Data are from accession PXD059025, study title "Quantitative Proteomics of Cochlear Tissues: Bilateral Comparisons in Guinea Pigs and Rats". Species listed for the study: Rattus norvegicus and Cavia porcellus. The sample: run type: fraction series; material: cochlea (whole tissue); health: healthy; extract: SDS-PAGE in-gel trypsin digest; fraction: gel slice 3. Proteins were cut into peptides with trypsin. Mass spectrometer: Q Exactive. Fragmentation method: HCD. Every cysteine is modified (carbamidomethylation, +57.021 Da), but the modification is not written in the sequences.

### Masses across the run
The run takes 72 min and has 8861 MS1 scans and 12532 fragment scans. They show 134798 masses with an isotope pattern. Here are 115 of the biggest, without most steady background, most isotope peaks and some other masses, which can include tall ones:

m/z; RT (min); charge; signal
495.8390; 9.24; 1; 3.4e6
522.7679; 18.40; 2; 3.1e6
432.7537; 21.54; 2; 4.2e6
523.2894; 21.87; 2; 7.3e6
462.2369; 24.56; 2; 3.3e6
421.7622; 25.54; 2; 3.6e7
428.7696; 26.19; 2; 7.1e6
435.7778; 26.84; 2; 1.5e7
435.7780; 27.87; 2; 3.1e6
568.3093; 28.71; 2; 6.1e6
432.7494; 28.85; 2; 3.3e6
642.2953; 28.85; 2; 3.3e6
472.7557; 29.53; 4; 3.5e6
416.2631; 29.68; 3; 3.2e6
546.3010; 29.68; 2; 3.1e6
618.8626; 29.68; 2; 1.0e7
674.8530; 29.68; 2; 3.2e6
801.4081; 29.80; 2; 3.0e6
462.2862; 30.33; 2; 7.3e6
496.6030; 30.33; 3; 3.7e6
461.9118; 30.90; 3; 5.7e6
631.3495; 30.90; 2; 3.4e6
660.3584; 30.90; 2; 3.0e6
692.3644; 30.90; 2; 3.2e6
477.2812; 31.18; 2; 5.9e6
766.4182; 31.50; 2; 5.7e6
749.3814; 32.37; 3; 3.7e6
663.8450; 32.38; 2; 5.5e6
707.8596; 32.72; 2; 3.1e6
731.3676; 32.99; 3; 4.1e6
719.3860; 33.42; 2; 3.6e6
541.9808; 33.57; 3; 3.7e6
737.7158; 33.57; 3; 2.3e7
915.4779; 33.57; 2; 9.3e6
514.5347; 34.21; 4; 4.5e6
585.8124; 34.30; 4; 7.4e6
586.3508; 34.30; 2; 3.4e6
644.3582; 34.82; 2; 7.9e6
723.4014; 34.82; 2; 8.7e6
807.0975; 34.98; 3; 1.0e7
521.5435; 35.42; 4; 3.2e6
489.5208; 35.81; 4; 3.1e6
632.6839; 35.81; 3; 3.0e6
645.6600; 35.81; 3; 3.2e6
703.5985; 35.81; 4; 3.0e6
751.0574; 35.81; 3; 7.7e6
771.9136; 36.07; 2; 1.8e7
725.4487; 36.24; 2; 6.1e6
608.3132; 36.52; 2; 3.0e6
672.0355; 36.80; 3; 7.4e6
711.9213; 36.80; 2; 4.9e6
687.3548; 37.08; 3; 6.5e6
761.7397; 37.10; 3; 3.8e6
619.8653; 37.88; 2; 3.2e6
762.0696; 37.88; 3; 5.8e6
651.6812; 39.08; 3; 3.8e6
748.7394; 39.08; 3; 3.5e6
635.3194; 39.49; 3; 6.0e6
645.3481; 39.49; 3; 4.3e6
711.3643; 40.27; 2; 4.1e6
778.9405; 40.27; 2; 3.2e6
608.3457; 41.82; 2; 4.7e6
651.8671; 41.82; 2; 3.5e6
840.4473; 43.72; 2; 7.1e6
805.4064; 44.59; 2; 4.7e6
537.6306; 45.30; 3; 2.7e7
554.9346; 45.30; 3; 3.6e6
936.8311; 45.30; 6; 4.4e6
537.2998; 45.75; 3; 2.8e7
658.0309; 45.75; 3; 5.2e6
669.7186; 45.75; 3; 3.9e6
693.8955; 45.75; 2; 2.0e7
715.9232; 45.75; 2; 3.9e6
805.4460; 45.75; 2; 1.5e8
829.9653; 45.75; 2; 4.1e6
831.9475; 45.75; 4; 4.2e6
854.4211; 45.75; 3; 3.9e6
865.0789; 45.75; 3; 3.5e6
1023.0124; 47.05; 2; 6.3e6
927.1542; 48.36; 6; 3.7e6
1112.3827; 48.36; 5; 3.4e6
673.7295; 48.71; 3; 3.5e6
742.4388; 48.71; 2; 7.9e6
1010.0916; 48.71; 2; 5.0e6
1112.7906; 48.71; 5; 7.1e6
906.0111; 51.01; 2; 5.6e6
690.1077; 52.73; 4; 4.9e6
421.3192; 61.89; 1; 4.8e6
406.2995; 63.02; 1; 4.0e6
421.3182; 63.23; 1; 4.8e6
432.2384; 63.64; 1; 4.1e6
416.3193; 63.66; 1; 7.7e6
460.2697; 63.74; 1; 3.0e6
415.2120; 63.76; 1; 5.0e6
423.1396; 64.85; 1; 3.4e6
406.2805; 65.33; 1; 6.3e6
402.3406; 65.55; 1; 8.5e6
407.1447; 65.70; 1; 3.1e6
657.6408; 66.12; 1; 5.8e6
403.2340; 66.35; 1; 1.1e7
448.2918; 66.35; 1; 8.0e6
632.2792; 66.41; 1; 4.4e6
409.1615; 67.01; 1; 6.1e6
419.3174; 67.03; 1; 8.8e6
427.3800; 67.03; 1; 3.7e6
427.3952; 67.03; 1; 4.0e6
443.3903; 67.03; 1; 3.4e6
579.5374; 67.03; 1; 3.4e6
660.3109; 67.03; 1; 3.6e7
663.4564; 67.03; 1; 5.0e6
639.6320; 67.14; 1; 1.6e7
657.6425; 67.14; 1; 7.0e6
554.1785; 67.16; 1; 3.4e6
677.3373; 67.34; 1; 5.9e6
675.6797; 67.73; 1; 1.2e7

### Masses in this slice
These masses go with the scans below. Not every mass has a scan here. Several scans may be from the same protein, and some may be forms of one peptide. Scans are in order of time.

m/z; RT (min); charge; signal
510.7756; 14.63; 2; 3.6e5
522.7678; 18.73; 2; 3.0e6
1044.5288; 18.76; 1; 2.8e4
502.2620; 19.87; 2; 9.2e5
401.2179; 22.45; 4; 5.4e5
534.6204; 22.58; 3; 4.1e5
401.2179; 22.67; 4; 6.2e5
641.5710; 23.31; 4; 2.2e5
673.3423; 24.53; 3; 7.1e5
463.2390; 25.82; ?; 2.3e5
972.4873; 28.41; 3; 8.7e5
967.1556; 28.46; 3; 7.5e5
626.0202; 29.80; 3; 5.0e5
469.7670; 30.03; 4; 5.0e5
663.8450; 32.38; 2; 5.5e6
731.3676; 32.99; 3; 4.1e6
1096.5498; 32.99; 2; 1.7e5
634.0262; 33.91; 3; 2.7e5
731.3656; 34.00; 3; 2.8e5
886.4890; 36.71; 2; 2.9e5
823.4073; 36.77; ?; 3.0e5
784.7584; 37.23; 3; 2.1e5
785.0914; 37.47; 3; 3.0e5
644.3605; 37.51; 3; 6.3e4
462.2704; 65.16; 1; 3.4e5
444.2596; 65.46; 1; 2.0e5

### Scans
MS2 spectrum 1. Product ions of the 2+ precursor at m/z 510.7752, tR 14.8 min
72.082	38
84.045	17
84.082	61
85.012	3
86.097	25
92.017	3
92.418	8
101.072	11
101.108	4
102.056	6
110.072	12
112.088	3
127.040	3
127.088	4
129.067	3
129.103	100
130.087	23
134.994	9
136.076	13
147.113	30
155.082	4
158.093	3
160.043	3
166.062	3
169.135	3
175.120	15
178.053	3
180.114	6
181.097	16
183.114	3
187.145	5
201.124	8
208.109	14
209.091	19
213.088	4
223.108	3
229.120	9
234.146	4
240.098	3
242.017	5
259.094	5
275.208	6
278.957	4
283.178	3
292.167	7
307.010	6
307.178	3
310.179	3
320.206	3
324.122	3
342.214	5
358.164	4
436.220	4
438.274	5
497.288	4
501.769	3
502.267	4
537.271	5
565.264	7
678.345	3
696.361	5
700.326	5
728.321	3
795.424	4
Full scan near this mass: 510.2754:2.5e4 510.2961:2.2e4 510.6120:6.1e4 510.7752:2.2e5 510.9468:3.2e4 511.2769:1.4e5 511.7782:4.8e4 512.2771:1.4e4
Explained peaks: 72.082: immonium V | 84.045: immonium E-H2O | 84.082: immonium K-NH3 | 101.072: a1 | 101.108: immonium K | 102.056: immonium E | 129.103: y1-H2O | 130.087: y1-NH3 | 136.076: immonium Y | 147.113: y1 | 208.109: b2-H2O | 209.091: b2-NH3 | 275.208: y2 | 307.178: b3-H2O | 358.164: internal-VEE | 436.220: b4-H2O | 438.274: y3 | 501.769: prec-H2O++ | 502.267: prec-NH3++ | 565.264: b5-H2O | 678.345: y5-H2O | 696.361: y5 | 728.321: b6-H2O | 795.424: y6
Rank 1: QPVEEYKK
Confidence: 99%
Protein: Transferrin-like domain-containing protein (Tf, H0UWJ0)

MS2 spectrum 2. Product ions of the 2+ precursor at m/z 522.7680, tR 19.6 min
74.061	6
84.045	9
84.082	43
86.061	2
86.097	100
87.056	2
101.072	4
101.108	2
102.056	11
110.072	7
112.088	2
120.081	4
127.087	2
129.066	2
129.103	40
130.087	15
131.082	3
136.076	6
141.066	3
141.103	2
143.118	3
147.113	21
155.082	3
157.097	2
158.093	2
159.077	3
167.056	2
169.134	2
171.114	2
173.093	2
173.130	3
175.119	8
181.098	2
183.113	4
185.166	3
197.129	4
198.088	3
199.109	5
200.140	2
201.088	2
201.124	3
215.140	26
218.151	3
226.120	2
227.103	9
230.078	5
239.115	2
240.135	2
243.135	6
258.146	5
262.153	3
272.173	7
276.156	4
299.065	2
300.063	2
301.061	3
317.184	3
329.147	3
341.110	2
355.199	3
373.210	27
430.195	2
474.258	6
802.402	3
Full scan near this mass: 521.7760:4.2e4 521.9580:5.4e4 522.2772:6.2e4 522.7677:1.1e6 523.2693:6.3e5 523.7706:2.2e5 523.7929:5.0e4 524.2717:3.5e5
Explained peaks: 74.061: immonium T | 84.045: immonium E-H2O | 84.082: immonium K-NH3 | 86.097: immonium L/I | 87.056: immonium N | 101.108: immonium K | 102.056: immonium E | 129.103: y1-H2O | 130.087: y1-NH3 | 147.113: y1 | 171.114: internal-TP-CO | 173.130: internal-VT-CO | 181.098: internal-TP-H2O | 183.113: internal-VT-H2O | 199.109: internal-TP | 201.124: internal-VT | 215.140: a2 | 227.103: internal-PE | 230.078: internal-DN | 243.135: b2 | 258.146: y2-H2O | 276.156: y2 | 329.147: internal-DNV | 355.199: y3-H2O | 373.210: y3 | 430.195: internal-DNVT | 474.258: y4 | 802.402: y7
Rank 1: IEDNVTPEK
Confidence: 95%
Protein: Transferrin-like domain-containing protein (Tf, H0UWJ0)

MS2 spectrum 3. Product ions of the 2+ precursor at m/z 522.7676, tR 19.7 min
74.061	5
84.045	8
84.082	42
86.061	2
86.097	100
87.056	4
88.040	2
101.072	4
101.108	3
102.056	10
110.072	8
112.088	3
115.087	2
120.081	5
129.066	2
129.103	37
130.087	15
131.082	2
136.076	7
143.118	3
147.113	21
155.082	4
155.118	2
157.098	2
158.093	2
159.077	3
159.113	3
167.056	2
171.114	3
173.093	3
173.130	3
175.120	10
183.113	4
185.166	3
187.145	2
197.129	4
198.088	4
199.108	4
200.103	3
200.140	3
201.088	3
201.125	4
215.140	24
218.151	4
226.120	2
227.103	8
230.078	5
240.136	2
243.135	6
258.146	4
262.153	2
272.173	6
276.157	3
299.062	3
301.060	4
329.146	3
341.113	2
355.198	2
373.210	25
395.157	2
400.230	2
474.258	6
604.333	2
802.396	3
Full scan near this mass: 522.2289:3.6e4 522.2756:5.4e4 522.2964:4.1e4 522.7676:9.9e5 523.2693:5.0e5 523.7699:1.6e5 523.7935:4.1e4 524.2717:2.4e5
Same precursor as scan 2 and at about the same time. Recurring here: scan 2's b2, y1, y2, y3, y4 and y7.
Explained peaks: 74.061: immonium T | 84.045: immonium E-H2O | 84.082: immonium K-NH3 | 86.097: immonium L/I | 87.056: immonium N | 88.040: immonium D | 101.108: immonium K | 102.056: immonium E | 129.103: y1-H2O | 130.087: y1-NH3 | 147.113: y1 | 171.114: internal-TP-CO | 173.130: internal-VT-CO | 183.113: internal-VT-H2O | 199.108: internal-TP | 201.125: internal-VT | 215.140: a2 | 227.103: internal-PE | 230.078: internal-DN | 243.135: b2 | 258.146: y2-H2O | 276.157: y2 | 329.146: internal-DNV | 355.198: y3-H2O | 373.210: y3 | 474.258: y4 | 802.396: y7
Rank 1: IEDNVTPEK
Confidence: 99%
Protein: Transferrin-like domain-containing protein (Tf, H0UWJ0)

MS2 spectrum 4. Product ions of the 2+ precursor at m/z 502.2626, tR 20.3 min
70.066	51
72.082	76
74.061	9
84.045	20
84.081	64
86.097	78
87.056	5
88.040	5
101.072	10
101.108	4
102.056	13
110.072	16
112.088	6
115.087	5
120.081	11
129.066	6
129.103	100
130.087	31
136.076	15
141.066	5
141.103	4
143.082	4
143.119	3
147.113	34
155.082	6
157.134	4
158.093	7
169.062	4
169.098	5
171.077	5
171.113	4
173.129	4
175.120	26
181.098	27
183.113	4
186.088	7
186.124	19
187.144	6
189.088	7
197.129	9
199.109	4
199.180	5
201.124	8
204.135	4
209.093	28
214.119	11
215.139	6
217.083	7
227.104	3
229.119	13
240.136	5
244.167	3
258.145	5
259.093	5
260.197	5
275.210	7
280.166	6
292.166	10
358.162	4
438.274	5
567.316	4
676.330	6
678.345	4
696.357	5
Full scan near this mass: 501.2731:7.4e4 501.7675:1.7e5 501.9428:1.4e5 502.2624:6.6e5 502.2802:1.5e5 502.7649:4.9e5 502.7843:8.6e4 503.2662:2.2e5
Against scan 1, this peptide measures about 17.03 Da lighter. Shared peaks include scan 1's y1, y2, y3 and y5.
Explained peaks: 70.066: immonium P | 72.082: immonium V | 84.045: a1 | 84.081: immonium K-NH3 | 101.072: immonium Q | 101.108: immonium K | 102.056: immonium E | 129.103: y1-H2O | 130.087: y1-NH3 | 136.076: immonium Y | 147.113: y1 | 181.098: a2 | 209.093: b2 | 275.210: y2 | 280.166: a3 | 358.162: internal-VEE | 438.274: y3 | 567.316: y4 | 678.345: y5-H2O | 696.357: y5
Rank 1: [-17.0265]-QPVEEYKK
Confidence: 99%
Protein: Transferrin-like domain-containing protein (Tf, H0UWJ0)

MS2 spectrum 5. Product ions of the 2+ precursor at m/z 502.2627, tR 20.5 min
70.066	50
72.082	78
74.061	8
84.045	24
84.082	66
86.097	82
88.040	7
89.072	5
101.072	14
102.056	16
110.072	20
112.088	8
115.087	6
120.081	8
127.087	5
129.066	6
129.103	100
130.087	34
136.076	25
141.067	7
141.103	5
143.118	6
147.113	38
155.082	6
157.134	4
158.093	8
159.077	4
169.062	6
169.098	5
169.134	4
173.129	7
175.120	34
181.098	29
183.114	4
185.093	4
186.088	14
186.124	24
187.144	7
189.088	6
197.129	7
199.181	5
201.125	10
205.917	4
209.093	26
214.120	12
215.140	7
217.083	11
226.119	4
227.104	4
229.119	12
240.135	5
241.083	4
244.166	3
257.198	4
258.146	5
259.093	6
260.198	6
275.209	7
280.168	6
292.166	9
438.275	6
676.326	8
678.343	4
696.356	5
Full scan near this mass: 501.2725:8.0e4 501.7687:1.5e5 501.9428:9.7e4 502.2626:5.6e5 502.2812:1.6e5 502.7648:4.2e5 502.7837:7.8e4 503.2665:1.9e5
Same precursor as scan 4 and at about the same time. The peaks in common include that scan's b2, y1, y2, y3 and y5.
Explained peaks: 70.066: immonium P | 72.082: immonium V | 84.045: a1 | 84.082: immonium K-NH3 | 101.072: immonium Q | 102.056: immonium E | 129.103: y1-H2O | 130.087: y1-NH3 | 136.076: immonium Y | 147.113: y1 | 181.098: a2 | 209.093: b2 | 257.198: y2-H2O | 275.209: y2 | 280.168: a3 | 438.275: y3 | 678.343: y5-H2O | 696.356: y5
Rank 1: [-17.0265]-QPVEEYKK
Confidence: 98%
Protein: Transferrin-like domain-containing protein (Tf, H0UWJ0)

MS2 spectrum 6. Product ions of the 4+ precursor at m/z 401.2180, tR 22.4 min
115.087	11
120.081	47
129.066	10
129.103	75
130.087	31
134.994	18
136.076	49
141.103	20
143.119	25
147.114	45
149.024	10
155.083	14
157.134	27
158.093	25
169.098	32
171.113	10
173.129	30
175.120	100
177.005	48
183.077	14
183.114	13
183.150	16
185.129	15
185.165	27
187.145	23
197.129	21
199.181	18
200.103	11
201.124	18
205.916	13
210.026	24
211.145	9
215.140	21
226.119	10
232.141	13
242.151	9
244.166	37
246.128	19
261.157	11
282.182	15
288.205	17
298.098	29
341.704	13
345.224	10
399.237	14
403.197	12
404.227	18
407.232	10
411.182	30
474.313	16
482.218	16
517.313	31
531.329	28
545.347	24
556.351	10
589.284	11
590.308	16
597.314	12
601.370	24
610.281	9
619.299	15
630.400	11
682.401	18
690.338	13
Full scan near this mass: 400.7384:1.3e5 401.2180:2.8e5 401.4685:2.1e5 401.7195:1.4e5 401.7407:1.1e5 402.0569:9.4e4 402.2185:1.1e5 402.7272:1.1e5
Explained peaks: 158.093: y1-NH3 | 175.120: y1 | 298.098: b2 | 341.704: y6++ | 411.182: b3 | 482.218: b4 | 545.347: y5 | 610.281: b5 | 682.401: y6
Rank 1: CHLAQVPNHAVVTR
Confidence: 99%
Protein: Transferrin-like domain-containing protein (Tf, H0UWJ0)

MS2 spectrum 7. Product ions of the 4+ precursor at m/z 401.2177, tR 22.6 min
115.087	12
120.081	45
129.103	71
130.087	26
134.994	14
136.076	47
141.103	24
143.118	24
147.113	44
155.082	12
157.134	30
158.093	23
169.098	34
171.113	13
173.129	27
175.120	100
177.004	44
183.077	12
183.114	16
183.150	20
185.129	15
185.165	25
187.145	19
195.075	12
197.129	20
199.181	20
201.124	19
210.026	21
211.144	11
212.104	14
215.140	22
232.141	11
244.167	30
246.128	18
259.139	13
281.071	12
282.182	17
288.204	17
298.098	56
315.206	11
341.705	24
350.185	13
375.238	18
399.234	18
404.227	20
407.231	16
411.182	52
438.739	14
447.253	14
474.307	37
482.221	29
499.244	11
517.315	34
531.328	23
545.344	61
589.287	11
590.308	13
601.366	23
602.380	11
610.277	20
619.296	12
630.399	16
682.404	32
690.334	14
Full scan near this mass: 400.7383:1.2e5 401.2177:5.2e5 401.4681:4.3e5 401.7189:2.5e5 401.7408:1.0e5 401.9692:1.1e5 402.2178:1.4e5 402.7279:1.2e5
The same precursor as scan 6 and at about the same time. Recurring here: that scan's b2, b3, b4, b5, y1, y5, y6 and y6++.
Explained peaks: 158.093: y1-NH3 | 175.120: y1 | 259.139: y2-NH3 | 298.098: b2 | 341.705: y6++ | 375.238: y3 | 411.182: b3 | 438.739: y8-NH3++ | 447.253: y8++ | 474.307: y4 | 482.221: b4 | 545.344: y5 | 610.277: b5 | 682.404: y6
Rank 1: CHLAQVPNHAVVTR
Confidence: 99%
Protein: Transferrin-like domain-containing protein (Tf, H0UWJ0)

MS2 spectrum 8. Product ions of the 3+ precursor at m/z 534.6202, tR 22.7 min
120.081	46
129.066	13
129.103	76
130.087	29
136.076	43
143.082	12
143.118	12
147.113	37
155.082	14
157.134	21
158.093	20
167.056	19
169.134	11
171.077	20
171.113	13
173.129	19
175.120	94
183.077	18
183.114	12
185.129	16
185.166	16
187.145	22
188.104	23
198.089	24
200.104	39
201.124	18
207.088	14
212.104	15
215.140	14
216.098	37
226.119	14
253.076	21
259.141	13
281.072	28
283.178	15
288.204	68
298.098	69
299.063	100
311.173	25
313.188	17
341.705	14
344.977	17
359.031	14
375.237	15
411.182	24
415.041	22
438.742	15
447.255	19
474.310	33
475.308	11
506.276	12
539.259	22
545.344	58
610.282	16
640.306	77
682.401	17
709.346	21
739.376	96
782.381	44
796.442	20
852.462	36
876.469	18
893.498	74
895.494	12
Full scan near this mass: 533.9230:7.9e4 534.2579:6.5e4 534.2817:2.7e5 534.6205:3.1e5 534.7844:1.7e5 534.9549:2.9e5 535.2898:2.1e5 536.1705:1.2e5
Same neutral mass as scan 7, at another charge and at about the same time. The peaks in common include that scan's b5, y1, y3, y4, y5, y6, y6++ and y8++.
Explained peaks: 158.093: y1-NH3 | 175.120: y1 | 259.141: y2-NH3 | 298.098: b2 | 311.173: internal-VPN | 313.188: internal-LAQ | 341.705: y6++ | 375.237: y3 | 411.182: b3 | 438.742: y8-NH3++ | 447.255: y8++ | 474.310: y4 | 545.344: y5 | 610.282: b5 | 682.401: y6 | 709.346: b6 | 796.442: y7 | 876.469: y8-NH3 | 893.498: y8
Rank 1: CHLAQVPNHAVVTR
Confidence: 99%
Protein: Transferrin-like domain-containing protein (Tf, H0UWJ0)
Probably co-isolated: NTIVTSYNR, charge 2, m/z 534.28; its peaks: 216.098: b2 | 539.259: y4 | 640.306: y5 | 739.376: y6 | 852.462: y7

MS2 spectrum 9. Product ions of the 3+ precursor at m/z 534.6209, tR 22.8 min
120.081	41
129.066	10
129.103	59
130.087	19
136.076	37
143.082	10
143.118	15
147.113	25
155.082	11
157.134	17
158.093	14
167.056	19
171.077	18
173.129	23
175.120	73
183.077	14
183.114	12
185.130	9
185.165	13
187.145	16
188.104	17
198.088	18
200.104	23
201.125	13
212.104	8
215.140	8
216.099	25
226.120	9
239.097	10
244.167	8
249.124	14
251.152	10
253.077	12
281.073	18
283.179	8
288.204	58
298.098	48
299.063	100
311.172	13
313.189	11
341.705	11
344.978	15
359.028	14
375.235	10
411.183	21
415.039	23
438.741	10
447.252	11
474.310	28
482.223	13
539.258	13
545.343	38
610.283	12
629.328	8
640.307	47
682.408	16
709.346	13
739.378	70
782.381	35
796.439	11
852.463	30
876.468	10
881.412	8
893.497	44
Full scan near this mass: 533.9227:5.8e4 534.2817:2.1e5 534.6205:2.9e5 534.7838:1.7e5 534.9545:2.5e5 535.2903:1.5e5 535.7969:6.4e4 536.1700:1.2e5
The same neutral mass as scan 7, at another charge and at about the same time. Recurring here: scan 7's b5, y1, y3, y4, y5, y6, y6++ and y8++.
Explained peaks: 158.093: y1-NH3 | 175.120: y1 | 298.098: b2 | 311.172: internal-VPN | 313.189: internal-LAQ | 341.705: y6++ | 375.235: y3 | 411.183: b3 | 438.741: y8-NH3++ | 447.252: y8++ | 474.310: y4 | 482.223: b4 | 545.343: y5 | 610.283: b5 | 682.408: y6 | 709.346: b6 | 796.439: y7 | 876.468: y8-NH3 | 893.497: y8
Rank 1: CHLAQVPNHAVVTR
Confidence: 99%
Protein: Transferrin-like domain-containing protein (Tf, H0UWJ0)

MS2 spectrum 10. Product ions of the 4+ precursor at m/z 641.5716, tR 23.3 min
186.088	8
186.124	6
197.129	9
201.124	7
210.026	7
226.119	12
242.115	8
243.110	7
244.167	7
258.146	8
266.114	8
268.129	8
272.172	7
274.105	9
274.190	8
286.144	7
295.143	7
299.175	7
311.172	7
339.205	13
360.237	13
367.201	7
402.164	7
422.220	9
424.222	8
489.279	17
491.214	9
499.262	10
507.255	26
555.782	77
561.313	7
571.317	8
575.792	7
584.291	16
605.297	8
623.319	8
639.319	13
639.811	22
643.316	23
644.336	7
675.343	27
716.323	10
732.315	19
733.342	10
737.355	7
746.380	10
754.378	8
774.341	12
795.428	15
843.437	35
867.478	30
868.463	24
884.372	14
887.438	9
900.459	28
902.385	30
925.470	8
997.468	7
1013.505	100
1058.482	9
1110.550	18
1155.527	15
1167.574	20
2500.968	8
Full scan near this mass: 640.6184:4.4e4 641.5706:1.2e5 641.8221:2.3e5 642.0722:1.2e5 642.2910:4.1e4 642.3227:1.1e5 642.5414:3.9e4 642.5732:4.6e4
Explained peaks: 186.088: internal-QG | 186.124: internal-KG | 226.119: internal-GPA | 268.129: internal-GPP[+15.9949] | 274.105: b3 | 299.175: internal-GIQ | 360.237: y3 | 402.164: b5 | 422.220: y8++ | 489.279: y4 | 491.214: b11-H2O++ | 507.255: y10++ | 555.782: y11++ | 584.291: y12++ | 639.319: y13-H2O++ | 639.811: y13-NH3++ | 675.343: y6 | 716.323: b8 | 746.380: y7 | 843.437: y8 | 900.459: y9 | 1013.505: y10 | 1110.550: y11 | 1155.527: b13 | 1167.574: y12
Rank 1: GDTGAKGEP[+15.9949]GP[+15.9949]VGIQGPP[+15.9949]GPAGEEGKR
Confidence: 65%
Protein: Collagen type I alpha 1 chain (COL1A1, H0V0L8), if the peptide is right

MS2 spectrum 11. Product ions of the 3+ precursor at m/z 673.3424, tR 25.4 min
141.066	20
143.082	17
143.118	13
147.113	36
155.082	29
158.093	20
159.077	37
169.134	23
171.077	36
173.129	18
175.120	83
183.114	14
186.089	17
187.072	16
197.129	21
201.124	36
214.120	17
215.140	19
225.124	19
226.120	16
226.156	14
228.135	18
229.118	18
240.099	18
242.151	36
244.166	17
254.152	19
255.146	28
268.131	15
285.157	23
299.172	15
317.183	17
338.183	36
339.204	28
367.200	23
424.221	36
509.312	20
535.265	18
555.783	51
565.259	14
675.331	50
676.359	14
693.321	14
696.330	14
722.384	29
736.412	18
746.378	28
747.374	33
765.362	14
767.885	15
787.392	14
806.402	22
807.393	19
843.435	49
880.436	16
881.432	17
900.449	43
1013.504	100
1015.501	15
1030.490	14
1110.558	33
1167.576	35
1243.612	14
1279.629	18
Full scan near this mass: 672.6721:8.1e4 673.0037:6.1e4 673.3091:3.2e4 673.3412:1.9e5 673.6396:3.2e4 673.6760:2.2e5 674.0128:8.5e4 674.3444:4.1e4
Explained peaks: 158.093: y1-NH3 | 159.077: a2 | 175.120: y1 | 187.072: b2 | 226.120: internal-GPA | 254.152: internal-GPV | 268.131: internal-P[+15.9949]GP | 299.172: internal-GIQ | 367.200: internal-P[+15.9949]GPV | 424.221: internal-P[+15.9949]GPVG | 555.783: y11++ | 746.378: y7 | 843.435: y8 | 900.449: y9 | 1013.504: y10 | 1110.558: y11 | 1167.576: y12
Rank 1: GEP[+15.9949]GPVGIQGPP[+15.9949]GPAGEEGKR
Confidence: 35%
Protein: Collagen type I alpha 1 chain (COL1A1, H0V0L8), if the peptide is right

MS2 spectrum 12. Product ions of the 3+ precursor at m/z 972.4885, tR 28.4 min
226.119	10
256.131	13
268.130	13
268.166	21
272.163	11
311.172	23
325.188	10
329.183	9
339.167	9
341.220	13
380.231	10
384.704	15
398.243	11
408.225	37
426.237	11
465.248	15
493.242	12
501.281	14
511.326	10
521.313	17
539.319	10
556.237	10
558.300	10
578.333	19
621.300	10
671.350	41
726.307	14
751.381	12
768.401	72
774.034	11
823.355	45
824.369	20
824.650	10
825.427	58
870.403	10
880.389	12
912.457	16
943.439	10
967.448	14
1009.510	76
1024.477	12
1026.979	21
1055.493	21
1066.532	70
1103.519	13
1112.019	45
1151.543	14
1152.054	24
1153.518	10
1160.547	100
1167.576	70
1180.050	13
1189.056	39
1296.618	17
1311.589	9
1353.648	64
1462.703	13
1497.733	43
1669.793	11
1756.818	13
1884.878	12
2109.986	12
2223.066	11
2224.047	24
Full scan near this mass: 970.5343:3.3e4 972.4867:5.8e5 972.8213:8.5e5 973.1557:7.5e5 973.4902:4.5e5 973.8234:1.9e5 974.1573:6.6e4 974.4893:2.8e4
Explained peaks: 256.131: internal-TGP | 268.130: internal-GPP[+15.9949] | 268.166: internal-GPI | 272.163: b3 | 311.172: b4-H2O | 325.188: internal-GPIG | 329.183: b4 | 339.167: internal-PSGP | 384.704: y8++ | 398.243: a5 | 408.225: b5-H2O | 426.237: b5 | 501.281: y5 | 511.326: a6 | 521.313: b6-H2O | 539.319: b6 | 558.300: y6 | 578.333: b7-H2O | 671.350: y7 | 751.381: y8-NH3 | 768.401: y8 | 825.427: y9 | 912.457: y10 | 1009.510: y11 | 1026.979: y23++ | 1055.493: y24++ | 1066.532: y12 | 1103.519: y25-NH3++ | 1112.019: y25++ | 1151.543: y26-H2O++ | 1152.054: y26-H2O++ isotope | 1160.547: y26++ | 1167.576: y13 | 1180.050: y27-H2O++ | 1189.056: y27++ | 1296.618: y14 | 1353.648: y15 | 2109.986: y24
Rank 1: GLTGPIGPP[+15.9949]GP[+15.9949]AGASGDKGETGPSGPP[+15.9949]GPTGAR
Confidence: 75%
Protein: Collagen type I alpha 1 chain (COL1A1, H0V0L8), if the peptide is right

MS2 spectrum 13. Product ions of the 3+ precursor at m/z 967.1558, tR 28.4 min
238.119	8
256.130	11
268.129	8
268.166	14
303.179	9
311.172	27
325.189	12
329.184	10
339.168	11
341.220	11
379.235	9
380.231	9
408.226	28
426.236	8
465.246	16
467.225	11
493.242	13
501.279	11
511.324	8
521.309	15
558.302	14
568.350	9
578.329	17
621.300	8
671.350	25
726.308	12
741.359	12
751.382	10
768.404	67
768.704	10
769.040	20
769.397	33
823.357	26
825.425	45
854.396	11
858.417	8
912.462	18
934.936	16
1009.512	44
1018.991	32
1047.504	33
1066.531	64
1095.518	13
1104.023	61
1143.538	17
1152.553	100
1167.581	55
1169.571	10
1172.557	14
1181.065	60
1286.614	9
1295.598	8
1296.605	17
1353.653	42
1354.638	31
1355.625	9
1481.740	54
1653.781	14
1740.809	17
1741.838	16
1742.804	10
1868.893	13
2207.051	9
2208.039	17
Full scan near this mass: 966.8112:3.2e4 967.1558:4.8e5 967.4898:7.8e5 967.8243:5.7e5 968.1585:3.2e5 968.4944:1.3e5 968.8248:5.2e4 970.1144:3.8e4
Explained peaks: 238.119: internal-TGP-H2O | 256.130: internal-TGP | 268.129: internal-GPP[+15.9949] | 268.166: internal-GPI | 303.179: y3 | 311.172: b4-H2O | 325.189: internal-GPIG | 329.184: b4 | 339.168: internal-P[+15.9949]GPA | 408.226: b5-H2O | 426.236: b5 | 467.225: internal-P[+15.9949]GPAGA | 493.242: internal-PP[+15.9949]GPAG | 501.279: y5 | 521.309: b6-H2O | 558.302: y6 | 578.329: b7-H2O | 671.350: y7 | 751.382: y8-NH3 | 768.404: y8 | 825.425: y9 | 858.417: b20-NH3++ | 912.462: y10 | 934.936: y21++ | 1009.512: y11 | 1018.991: y23++ | 1047.504: y24++ | 1066.531: y12 | 1095.518: y25-NH3++ | 1104.023: y25++ | 1143.538: y26-H2O++ | 1152.553: y26++ | 1167.581: y13 | 1172.557: y27-NH3++ | 1181.065: y27++ | 1353.653: y15 | 1354.638: b32-NH3++ | 1481.740: y16 | 1653.781: y18 | 1740.809: y19 | 1868.893: y21 | 2207.051: y25 | 2208.039: y25 isotope
Rank 1: GLTGPIGPP[+15.9949]GPAGASGDKGETGPSGPP[+15.9949]GPTGAR
Confidence: 90%
Protein: Collagen type I alpha 1 chain (COL1A1, H0V0L8)

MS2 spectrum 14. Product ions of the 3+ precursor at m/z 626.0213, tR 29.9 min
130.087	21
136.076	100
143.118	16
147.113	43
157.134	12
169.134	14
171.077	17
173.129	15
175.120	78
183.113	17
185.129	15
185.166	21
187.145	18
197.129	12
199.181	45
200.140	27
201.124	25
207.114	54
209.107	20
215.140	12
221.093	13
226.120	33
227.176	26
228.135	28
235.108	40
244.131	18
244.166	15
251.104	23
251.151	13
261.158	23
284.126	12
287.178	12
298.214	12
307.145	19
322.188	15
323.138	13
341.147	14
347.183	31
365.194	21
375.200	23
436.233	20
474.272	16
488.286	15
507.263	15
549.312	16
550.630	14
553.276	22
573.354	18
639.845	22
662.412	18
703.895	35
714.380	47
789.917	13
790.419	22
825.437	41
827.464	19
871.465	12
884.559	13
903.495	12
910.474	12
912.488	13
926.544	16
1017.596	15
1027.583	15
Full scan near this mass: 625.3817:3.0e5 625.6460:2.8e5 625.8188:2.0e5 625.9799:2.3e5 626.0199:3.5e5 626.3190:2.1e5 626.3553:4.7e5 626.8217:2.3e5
Explained peaks: 136.076: immonium Y | 175.120: y1 | 199.181: a2 | 227.176: b2 | 287.178: y4++ | 298.214: b3 | 436.233: y7-NH3++ | 550.630: y14+++ | 573.354: y4 | 639.845: y10++ | 703.895: y11++ | 789.917: y13++ | 790.419: y13++ isotope | 825.437: y14++ | 871.465: y7-NH3
Rank 1: ILAGDKNYITVDELRR
Confidence: 90%
Protein: Actinin alpha 1 (ACTN1, A0A286XSM3)
Probably co-isolated: NLHALILVNNK, charge 2, m/z 624.88; its peaks: 147.113: y1 | 228.135: b2 | 261.158: y2 | 365.194: b3 | 375.200: y3 | 474.272: y4 | 549.312: b5 | 884.559: y8

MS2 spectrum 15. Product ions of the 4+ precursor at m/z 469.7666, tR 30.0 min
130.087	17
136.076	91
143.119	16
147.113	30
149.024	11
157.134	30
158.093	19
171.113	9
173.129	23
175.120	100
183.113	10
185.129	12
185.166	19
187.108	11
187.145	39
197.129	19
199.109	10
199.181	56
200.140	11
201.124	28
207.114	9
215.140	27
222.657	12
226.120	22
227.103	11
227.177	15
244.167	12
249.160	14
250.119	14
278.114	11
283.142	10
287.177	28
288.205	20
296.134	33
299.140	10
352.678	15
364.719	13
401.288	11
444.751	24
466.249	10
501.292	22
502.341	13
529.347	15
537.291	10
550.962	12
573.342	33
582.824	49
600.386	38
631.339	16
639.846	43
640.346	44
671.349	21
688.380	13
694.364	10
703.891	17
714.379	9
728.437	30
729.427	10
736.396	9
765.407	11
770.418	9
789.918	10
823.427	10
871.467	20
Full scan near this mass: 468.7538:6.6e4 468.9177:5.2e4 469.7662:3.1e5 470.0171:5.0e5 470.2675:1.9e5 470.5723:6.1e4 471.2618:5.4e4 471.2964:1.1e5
Same neutral mass as scan 14, in a different charge state and at about the same time. Shared peaks include scan 14's b2, y1, y4++, y10++, y11++ and y13++.
Explained peaks: 136.076: immonium Y | 157.134: internal-LA-CO | 158.093: y1-NH3 | 173.129: internal-TV-CO | 175.120: y1 | 183.113: internal-TV-H2O | 185.129: internal-LA | 187.145: internal-IT-CO | 197.129: internal-IT-H2O | 199.181: a2 | 201.124: internal-TV | 215.140: internal-IT | 222.657: y3++ | 227.177: b2 | 250.119: internal-NY-CO | 278.114: internal-NY | 287.177: y4++ | 444.751: y7++ | 501.292: y8++ | 582.824: y9++ | 631.339: y10-NH3++ | 639.846: y10++ | 640.346: y10++ isotope | 671.349: y5-NH3 | 688.380: y5 | 703.891: y11++ | 770.418: y6-NH3 | 789.918: y13++ | 871.467: y7-NH3
Rank 1: ILAGDKNYITVDELRR
Confidence: 99%
Protein: Actinin alpha 1 (ACTN1, A0A286XSM3)

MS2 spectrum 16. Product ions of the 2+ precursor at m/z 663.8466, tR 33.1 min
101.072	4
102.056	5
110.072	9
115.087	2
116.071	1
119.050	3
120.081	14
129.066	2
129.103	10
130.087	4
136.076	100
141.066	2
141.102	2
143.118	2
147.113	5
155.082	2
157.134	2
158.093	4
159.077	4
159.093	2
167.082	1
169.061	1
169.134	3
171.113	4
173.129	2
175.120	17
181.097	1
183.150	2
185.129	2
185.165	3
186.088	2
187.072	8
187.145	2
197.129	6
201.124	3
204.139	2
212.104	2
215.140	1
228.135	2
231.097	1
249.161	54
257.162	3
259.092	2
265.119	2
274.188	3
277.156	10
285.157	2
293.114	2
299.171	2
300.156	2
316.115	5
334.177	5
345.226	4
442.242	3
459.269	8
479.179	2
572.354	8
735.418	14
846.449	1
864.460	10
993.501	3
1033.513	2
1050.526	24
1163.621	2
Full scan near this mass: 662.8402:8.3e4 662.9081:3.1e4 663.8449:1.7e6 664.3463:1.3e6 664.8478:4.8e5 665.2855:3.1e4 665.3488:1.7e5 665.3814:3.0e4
Explained peaks: 102.056: immonium E | 136.076: immonium Y | 143.118: internal-LG-CO | 158.093: y1-NH3 | 159.077: internal-GE-CO | 169.061: internal-GE-H2O | 171.113: internal-LG | 175.120: y1 | 186.088: internal-NA | 187.072: internal-GE | 228.135: internal-IN | 231.097: internal-EE-CO | 249.161: a2 | 257.162: y2-NH3 | 259.092: internal-EE | 265.119: internal-EY-CO | 274.188: y2 | 277.156: b2 | 285.157: internal-NAV | 293.114: internal-EY | 299.171: internal-INA | 300.156: internal-LGE | 316.115: internal-GEE | 334.177: b3 | 345.226: y3 | 442.242: y4-NH3 | 459.269: y4 | 479.179: internal-GEEY | 572.354: y5 | 735.418: y6 | 846.449: y7-H2O | 864.460: y7 | 993.501: y8 | 1050.526: y9
Rank 1: YLGEEYINAVR
Confidence: 99%
Protein: Transferrin-like domain-containing protein (Tf, H0UWJ0)

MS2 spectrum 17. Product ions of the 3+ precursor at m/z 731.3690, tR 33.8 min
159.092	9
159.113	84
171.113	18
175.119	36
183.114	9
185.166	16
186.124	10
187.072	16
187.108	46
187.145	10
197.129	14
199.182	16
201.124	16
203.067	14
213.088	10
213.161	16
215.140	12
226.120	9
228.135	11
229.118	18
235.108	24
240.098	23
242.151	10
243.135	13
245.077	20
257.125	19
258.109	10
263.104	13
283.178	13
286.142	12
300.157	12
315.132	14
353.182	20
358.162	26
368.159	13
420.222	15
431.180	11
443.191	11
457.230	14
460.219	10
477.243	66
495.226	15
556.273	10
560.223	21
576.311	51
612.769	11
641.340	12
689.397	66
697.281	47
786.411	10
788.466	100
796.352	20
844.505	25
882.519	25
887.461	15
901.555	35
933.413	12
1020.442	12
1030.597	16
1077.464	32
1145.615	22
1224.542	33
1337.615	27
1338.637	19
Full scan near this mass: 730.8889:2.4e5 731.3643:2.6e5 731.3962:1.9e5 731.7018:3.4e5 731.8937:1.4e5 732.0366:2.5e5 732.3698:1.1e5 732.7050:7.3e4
Explained peaks: 159.092: y3-H2O++ | 159.113: a2 | 187.108: b2 | 300.157: internal-LGE | 315.132: internal-GEQ | 443.191: internal-GEQQ | 495.226: y4 | 612.769: y11++ | 697.281: y6 | 796.352: y7 | 933.413: y8 | 1020.442: y9 | 1077.464: y10 | 1224.542: y11 | 1337.615: y12
Rank 1: SVLGEQQILFGSHVSDCTSK
Confidence: 90%
Protein: Transferrin-like domain-containing protein (Tf, H0UWJ0)

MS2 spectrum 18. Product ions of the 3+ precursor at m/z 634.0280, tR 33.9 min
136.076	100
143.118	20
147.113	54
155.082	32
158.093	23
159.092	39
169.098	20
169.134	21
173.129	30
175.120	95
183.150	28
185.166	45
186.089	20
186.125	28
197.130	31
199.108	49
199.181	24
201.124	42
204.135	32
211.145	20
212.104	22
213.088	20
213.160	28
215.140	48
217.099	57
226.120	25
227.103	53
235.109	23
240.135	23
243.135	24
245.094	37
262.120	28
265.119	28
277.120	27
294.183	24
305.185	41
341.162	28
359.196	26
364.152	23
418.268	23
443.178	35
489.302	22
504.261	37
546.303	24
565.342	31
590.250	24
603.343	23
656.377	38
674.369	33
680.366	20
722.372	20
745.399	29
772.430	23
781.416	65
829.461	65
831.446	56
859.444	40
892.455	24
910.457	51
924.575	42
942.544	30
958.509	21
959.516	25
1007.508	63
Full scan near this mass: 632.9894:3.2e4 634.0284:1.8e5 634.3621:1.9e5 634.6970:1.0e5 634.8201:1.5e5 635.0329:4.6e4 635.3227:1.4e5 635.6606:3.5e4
Explained peaks: 147.113: y1 | 159.092: immonium W | 240.135: b2-NH3 | 359.196: y3-NH3 | 489.302: y4 | 546.303: b5 | 674.369: b6 | 745.399: b7 | 772.430: y6 | 829.461: y7 | 831.446: a8 | 859.444: b8 | 942.544: y8 | 958.509: b9 | 959.516: b9 isotope
Rank 1: KQFAAQANVIGPWIQTK
Confidence: 99%
Protein: Actinin alpha 1 (ACTN1, A0A286XSM3)
Probably co-isolated: FNPETDFLTGK, charge 2, m/z 634.82; its peaks: 204.135: y2 | 262.120: b2 | 305.185: y3 | 418.268: y4 | 680.366: y6 | 910.457: y8 | 1007.508: y9

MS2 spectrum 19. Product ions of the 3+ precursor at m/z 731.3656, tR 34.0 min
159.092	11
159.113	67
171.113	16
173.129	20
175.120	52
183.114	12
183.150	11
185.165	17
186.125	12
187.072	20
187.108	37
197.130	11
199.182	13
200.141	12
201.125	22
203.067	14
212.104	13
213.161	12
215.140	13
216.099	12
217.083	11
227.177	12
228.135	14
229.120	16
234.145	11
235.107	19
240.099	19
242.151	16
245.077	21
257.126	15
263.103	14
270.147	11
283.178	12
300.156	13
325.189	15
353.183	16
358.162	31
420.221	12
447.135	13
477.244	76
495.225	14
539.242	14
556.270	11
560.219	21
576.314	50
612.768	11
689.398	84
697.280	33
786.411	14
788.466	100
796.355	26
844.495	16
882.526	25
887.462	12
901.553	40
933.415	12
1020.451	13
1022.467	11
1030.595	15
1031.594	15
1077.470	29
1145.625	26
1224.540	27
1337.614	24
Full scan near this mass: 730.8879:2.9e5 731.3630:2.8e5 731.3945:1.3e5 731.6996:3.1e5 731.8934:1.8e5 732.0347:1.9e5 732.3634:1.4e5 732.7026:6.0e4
Same precursor as scan 17 and at about the same time. Recurring here: that scan's y6, y7, y8, y9, y10, y11, y11++ and y12.
Explained peaks: 159.092: y3-H2O++ | 159.113: a2 | 187.108: b2 | 234.145: y2 | 300.156: internal-LGE | 495.225: y4 | 539.242: y10++ | 612.768: y11++ | 697.280: y6 | 796.355: y7 | 933.415: y8 | 1020.451: y9 | 1077.470: y10 | 1224.540: y11 | 1337.614: y12
Rank 1: SVLGEQQILFGSHVSDCTSK
Confidence: 99%
Protein: Transferrin-like domain-containing protein (Tf, H0UWJ0)

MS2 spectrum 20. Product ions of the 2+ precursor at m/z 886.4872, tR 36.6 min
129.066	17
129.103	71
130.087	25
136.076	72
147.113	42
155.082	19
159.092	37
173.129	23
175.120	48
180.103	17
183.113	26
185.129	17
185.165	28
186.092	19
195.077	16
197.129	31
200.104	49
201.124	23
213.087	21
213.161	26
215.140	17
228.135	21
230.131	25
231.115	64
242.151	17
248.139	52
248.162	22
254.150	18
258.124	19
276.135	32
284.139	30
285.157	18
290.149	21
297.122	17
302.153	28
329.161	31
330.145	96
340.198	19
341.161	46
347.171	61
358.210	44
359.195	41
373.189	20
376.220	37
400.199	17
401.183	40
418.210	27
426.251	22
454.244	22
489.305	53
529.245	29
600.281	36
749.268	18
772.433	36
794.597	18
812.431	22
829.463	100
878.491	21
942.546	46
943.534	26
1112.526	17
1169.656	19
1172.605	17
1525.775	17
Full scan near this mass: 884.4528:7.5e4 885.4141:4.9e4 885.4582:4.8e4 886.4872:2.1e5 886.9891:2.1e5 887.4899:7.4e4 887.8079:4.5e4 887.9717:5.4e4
Relative to scan 18, this peptide measures about 128.10 Da lighter. The peaks in common include scan 18's y1, y4, y6, y7 and y8. Moved by the same mass: scan 18's b5 to 418.210 (b4 here).
Explained peaks: 129.103: y1-H2O | 130.087: y1-NH3 | 147.113: y1 | 155.082: internal-GP | 159.092: immonium W | 185.165: internal-VI-CO | 200.104: internal-AQ | 213.161: internal-VI | 242.151: internal-IQ | 248.139: a2 | 248.162: y2 | 258.124: b2-H2O | 276.135: b2 | 284.139: internal-PW | 285.157: internal-ANV | 290.149: internal-FAA | 329.161: b3-H2O | 330.145: b3-NH3 | 341.161: internal-GPW | 347.171: b3 | 358.210: y3-H2O | 359.195: y3-NH3 | 376.220: y3 | 400.199: b4-H2O | 401.183: b4-NH3 | 418.210: b4 | 454.244: internal-IGPW | 489.305: y4 | 529.245: b5-NH3 | 600.281: b6-NH3 | 772.433: y6 | 812.431: y7-NH3 | 829.463: y7 | 942.546: y8
Rank 1: QFAAQANVIGPWIQTK
Confidence: 99%
Protein: Actinin alpha 1 (ACTN1, A0A286XSM3)

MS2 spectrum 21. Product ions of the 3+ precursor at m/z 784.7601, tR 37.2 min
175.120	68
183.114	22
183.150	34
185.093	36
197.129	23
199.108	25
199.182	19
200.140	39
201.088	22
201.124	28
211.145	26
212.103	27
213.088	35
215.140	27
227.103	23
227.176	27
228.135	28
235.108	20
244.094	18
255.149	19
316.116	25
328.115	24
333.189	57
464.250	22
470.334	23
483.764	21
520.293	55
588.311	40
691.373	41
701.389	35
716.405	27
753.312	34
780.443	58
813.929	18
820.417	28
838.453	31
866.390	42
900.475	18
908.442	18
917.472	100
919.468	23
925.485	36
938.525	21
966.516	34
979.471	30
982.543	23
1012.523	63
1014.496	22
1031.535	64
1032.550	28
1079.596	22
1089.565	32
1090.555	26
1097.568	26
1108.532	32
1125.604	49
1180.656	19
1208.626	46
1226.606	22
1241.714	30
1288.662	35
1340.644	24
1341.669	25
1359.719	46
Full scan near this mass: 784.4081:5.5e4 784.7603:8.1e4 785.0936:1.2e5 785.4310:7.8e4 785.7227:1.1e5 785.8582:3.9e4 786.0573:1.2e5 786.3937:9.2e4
Explained peaks: 175.120: y1 | 199.182: a2 | 227.176: b2 | 483.764: b8++ | 691.373: y7 | 780.443: b7 | 820.417: y8 | 917.472: y9 | 919.468: y17-NH3++ | 938.525: a8 | 966.516: b8 | 1014.496: y10-NH3 | 1079.596: b9 | 1089.565: b20++
Rank 1: ILRDPANWLEINPESGAITSR
Confidence: 90%
Protein: Cadherin-1 (CDH1, H0VKP0)
Probably co-isolated: DPDQTDGPGLAYLSSHIANVER, charge 3, m/z 785.72; its peaks: 213.088: b2 | 328.115: b3 | 588.311: y5 | 838.453: y7 | 925.485: y8 | 1012.523: y9 | 1125.604: y10 | 1288.662: y11

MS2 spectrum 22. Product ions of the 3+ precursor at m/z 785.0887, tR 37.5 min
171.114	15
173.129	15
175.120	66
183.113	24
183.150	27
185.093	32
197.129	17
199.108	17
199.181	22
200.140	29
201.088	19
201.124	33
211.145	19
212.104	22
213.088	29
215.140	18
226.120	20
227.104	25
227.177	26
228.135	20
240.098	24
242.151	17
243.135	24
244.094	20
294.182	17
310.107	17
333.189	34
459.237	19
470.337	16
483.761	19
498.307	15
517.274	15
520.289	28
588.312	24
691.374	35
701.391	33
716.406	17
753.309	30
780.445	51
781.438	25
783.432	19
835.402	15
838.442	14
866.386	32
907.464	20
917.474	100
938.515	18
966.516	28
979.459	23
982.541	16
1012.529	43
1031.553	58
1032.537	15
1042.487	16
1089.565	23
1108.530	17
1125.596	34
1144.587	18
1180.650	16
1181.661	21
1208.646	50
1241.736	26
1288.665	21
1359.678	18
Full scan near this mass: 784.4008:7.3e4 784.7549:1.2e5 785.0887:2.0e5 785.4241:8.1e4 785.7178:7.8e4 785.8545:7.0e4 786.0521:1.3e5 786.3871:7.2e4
Explained peaks: 175.120: y1 | 199.181: a2 | 227.177: b2 | 242.151: internal-GAI | 459.237: y9++ | 483.761: b8++ | 498.307: b4 | 691.374: y7 | 780.445: b7 | 835.402: y15-NH3++ | 917.474: y9 | 966.516: b8 | 1089.565: b20++ | 1144.587: y11 | 1180.650: a10 | 1181.661: a10 isotope | 1208.646: b10
Rank 1: ILRDPANWLEINPESGAITSR with an M+1 precursor
Confidence: 90%
Protein: Cadherin-1 (CDH1, H0VKP0)

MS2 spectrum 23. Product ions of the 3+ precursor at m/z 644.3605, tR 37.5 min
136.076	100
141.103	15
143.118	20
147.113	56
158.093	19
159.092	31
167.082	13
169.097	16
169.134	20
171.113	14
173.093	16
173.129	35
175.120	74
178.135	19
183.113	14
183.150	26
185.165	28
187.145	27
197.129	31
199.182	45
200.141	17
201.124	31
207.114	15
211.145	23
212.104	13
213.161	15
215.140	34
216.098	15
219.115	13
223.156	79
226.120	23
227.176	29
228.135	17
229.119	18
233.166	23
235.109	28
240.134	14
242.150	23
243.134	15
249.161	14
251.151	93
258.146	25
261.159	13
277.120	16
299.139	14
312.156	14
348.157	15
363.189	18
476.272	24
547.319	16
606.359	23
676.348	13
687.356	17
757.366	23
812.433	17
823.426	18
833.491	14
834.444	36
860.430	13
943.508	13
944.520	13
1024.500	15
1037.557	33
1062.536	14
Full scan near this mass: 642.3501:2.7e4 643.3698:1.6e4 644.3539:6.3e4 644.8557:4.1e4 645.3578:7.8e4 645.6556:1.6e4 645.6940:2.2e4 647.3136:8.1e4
Explained peaks: none
Rank 1: no peptide assigned

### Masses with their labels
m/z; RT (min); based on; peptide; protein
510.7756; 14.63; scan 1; QPVEEYKK; Transferrin-like domain-containing protein (H0UWJ0)
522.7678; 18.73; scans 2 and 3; IEDNVTPEK; Transferrin-like domain-containing protein (H0UWJ0)
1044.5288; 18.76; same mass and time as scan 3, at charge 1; IEDNVTPEK; Transferrin-like domain-containing protein (H0UWJ0)
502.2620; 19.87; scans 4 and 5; [-17.0265]-QPVEEYKK; Transferrin-like domain-containing protein (H0UWJ0)
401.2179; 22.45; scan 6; CHLAQVPNHAVVTR; Transferrin-like domain-containing protein (H0UWJ0)
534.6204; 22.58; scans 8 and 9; CHLAQVPNHAVVTR; Transferrin-like domain-containing protein (H0UWJ0)
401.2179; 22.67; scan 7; CHLAQVPNHAVVTR; Transferrin-like domain-containing protein (H0UWJ0)
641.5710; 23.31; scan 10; GDTGAKGEP[+15.9949]GP[+15.9949]VGIQGPP[+15.9949]GPAGEEGKR (uncertain); COL1A1, if the peptide is right
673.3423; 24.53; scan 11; GEP[+15.9949]GPVGIQGPP[+15.9949]GPAGEEGKR (only a guess); COL1A1, if the peptide is right
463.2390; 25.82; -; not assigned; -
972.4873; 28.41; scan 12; GLTGPIGPP[+15.9949]GP[+15.9949]AGASGDKGETGPSGPP[+15.9949]GPTGAR (uncertain); COL1A1, if the peptide is right
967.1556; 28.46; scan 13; GLTGPIGPP[+15.9949]GPAGASGDKGETGPSGPP[+15.9949]GPTGAR; COL1A1
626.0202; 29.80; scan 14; ILAGDKNYITVDELRR; ACTN1
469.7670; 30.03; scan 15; ILAGDKNYITVDELRR; ACTN1
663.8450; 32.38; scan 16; YLGEEYINAVR; Transferrin-like domain-containing protein (H0UWJ0)
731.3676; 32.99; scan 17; SVLGEQQILFGSHVSDCTSK; Transferrin-like domain-containing protein (H0UWJ0)
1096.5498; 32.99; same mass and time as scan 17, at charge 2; SVLGEQQILFGSHVSDCTSK; Transferrin-like domain-containing protein (H0UWJ0)
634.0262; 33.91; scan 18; KQFAAQANVIGPWIQTK; ACTN1
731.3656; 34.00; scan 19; SVLGEQQILFGSHVSDCTSK; Transferrin-like domain-containing protein (H0UWJ0)
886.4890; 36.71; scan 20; QFAAQANVIGPWIQTK; ACTN1
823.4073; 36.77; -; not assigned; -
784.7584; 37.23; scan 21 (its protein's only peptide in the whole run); ILRDPANWLEINPESGAITSR; CDH1 (rests on one peptide)
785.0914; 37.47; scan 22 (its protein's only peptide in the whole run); ILRDPANWLEINPESGAITSR with an M+1 precursor; CDH1 (rests on one peptide)
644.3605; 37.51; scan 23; not assigned; -
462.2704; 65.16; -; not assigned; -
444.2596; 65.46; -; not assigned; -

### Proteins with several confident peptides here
- Scans 1, 2, 3, 4, 5, 6, 7, 8, 9, 16, 17 and 19: 5 peptides of Transferrin-like domain-containing protein (Tf, H0UWJ0). These scans cover residues 586-607, 616-635 and 658-677 of its 696 residues.
- Scans 14, 15, 18 and 20: 3 peptides of Actinin alpha 1 (ACTN1, A0A286XSM3). These scans cover residues 633-649 and 857-872 of its 914 residues.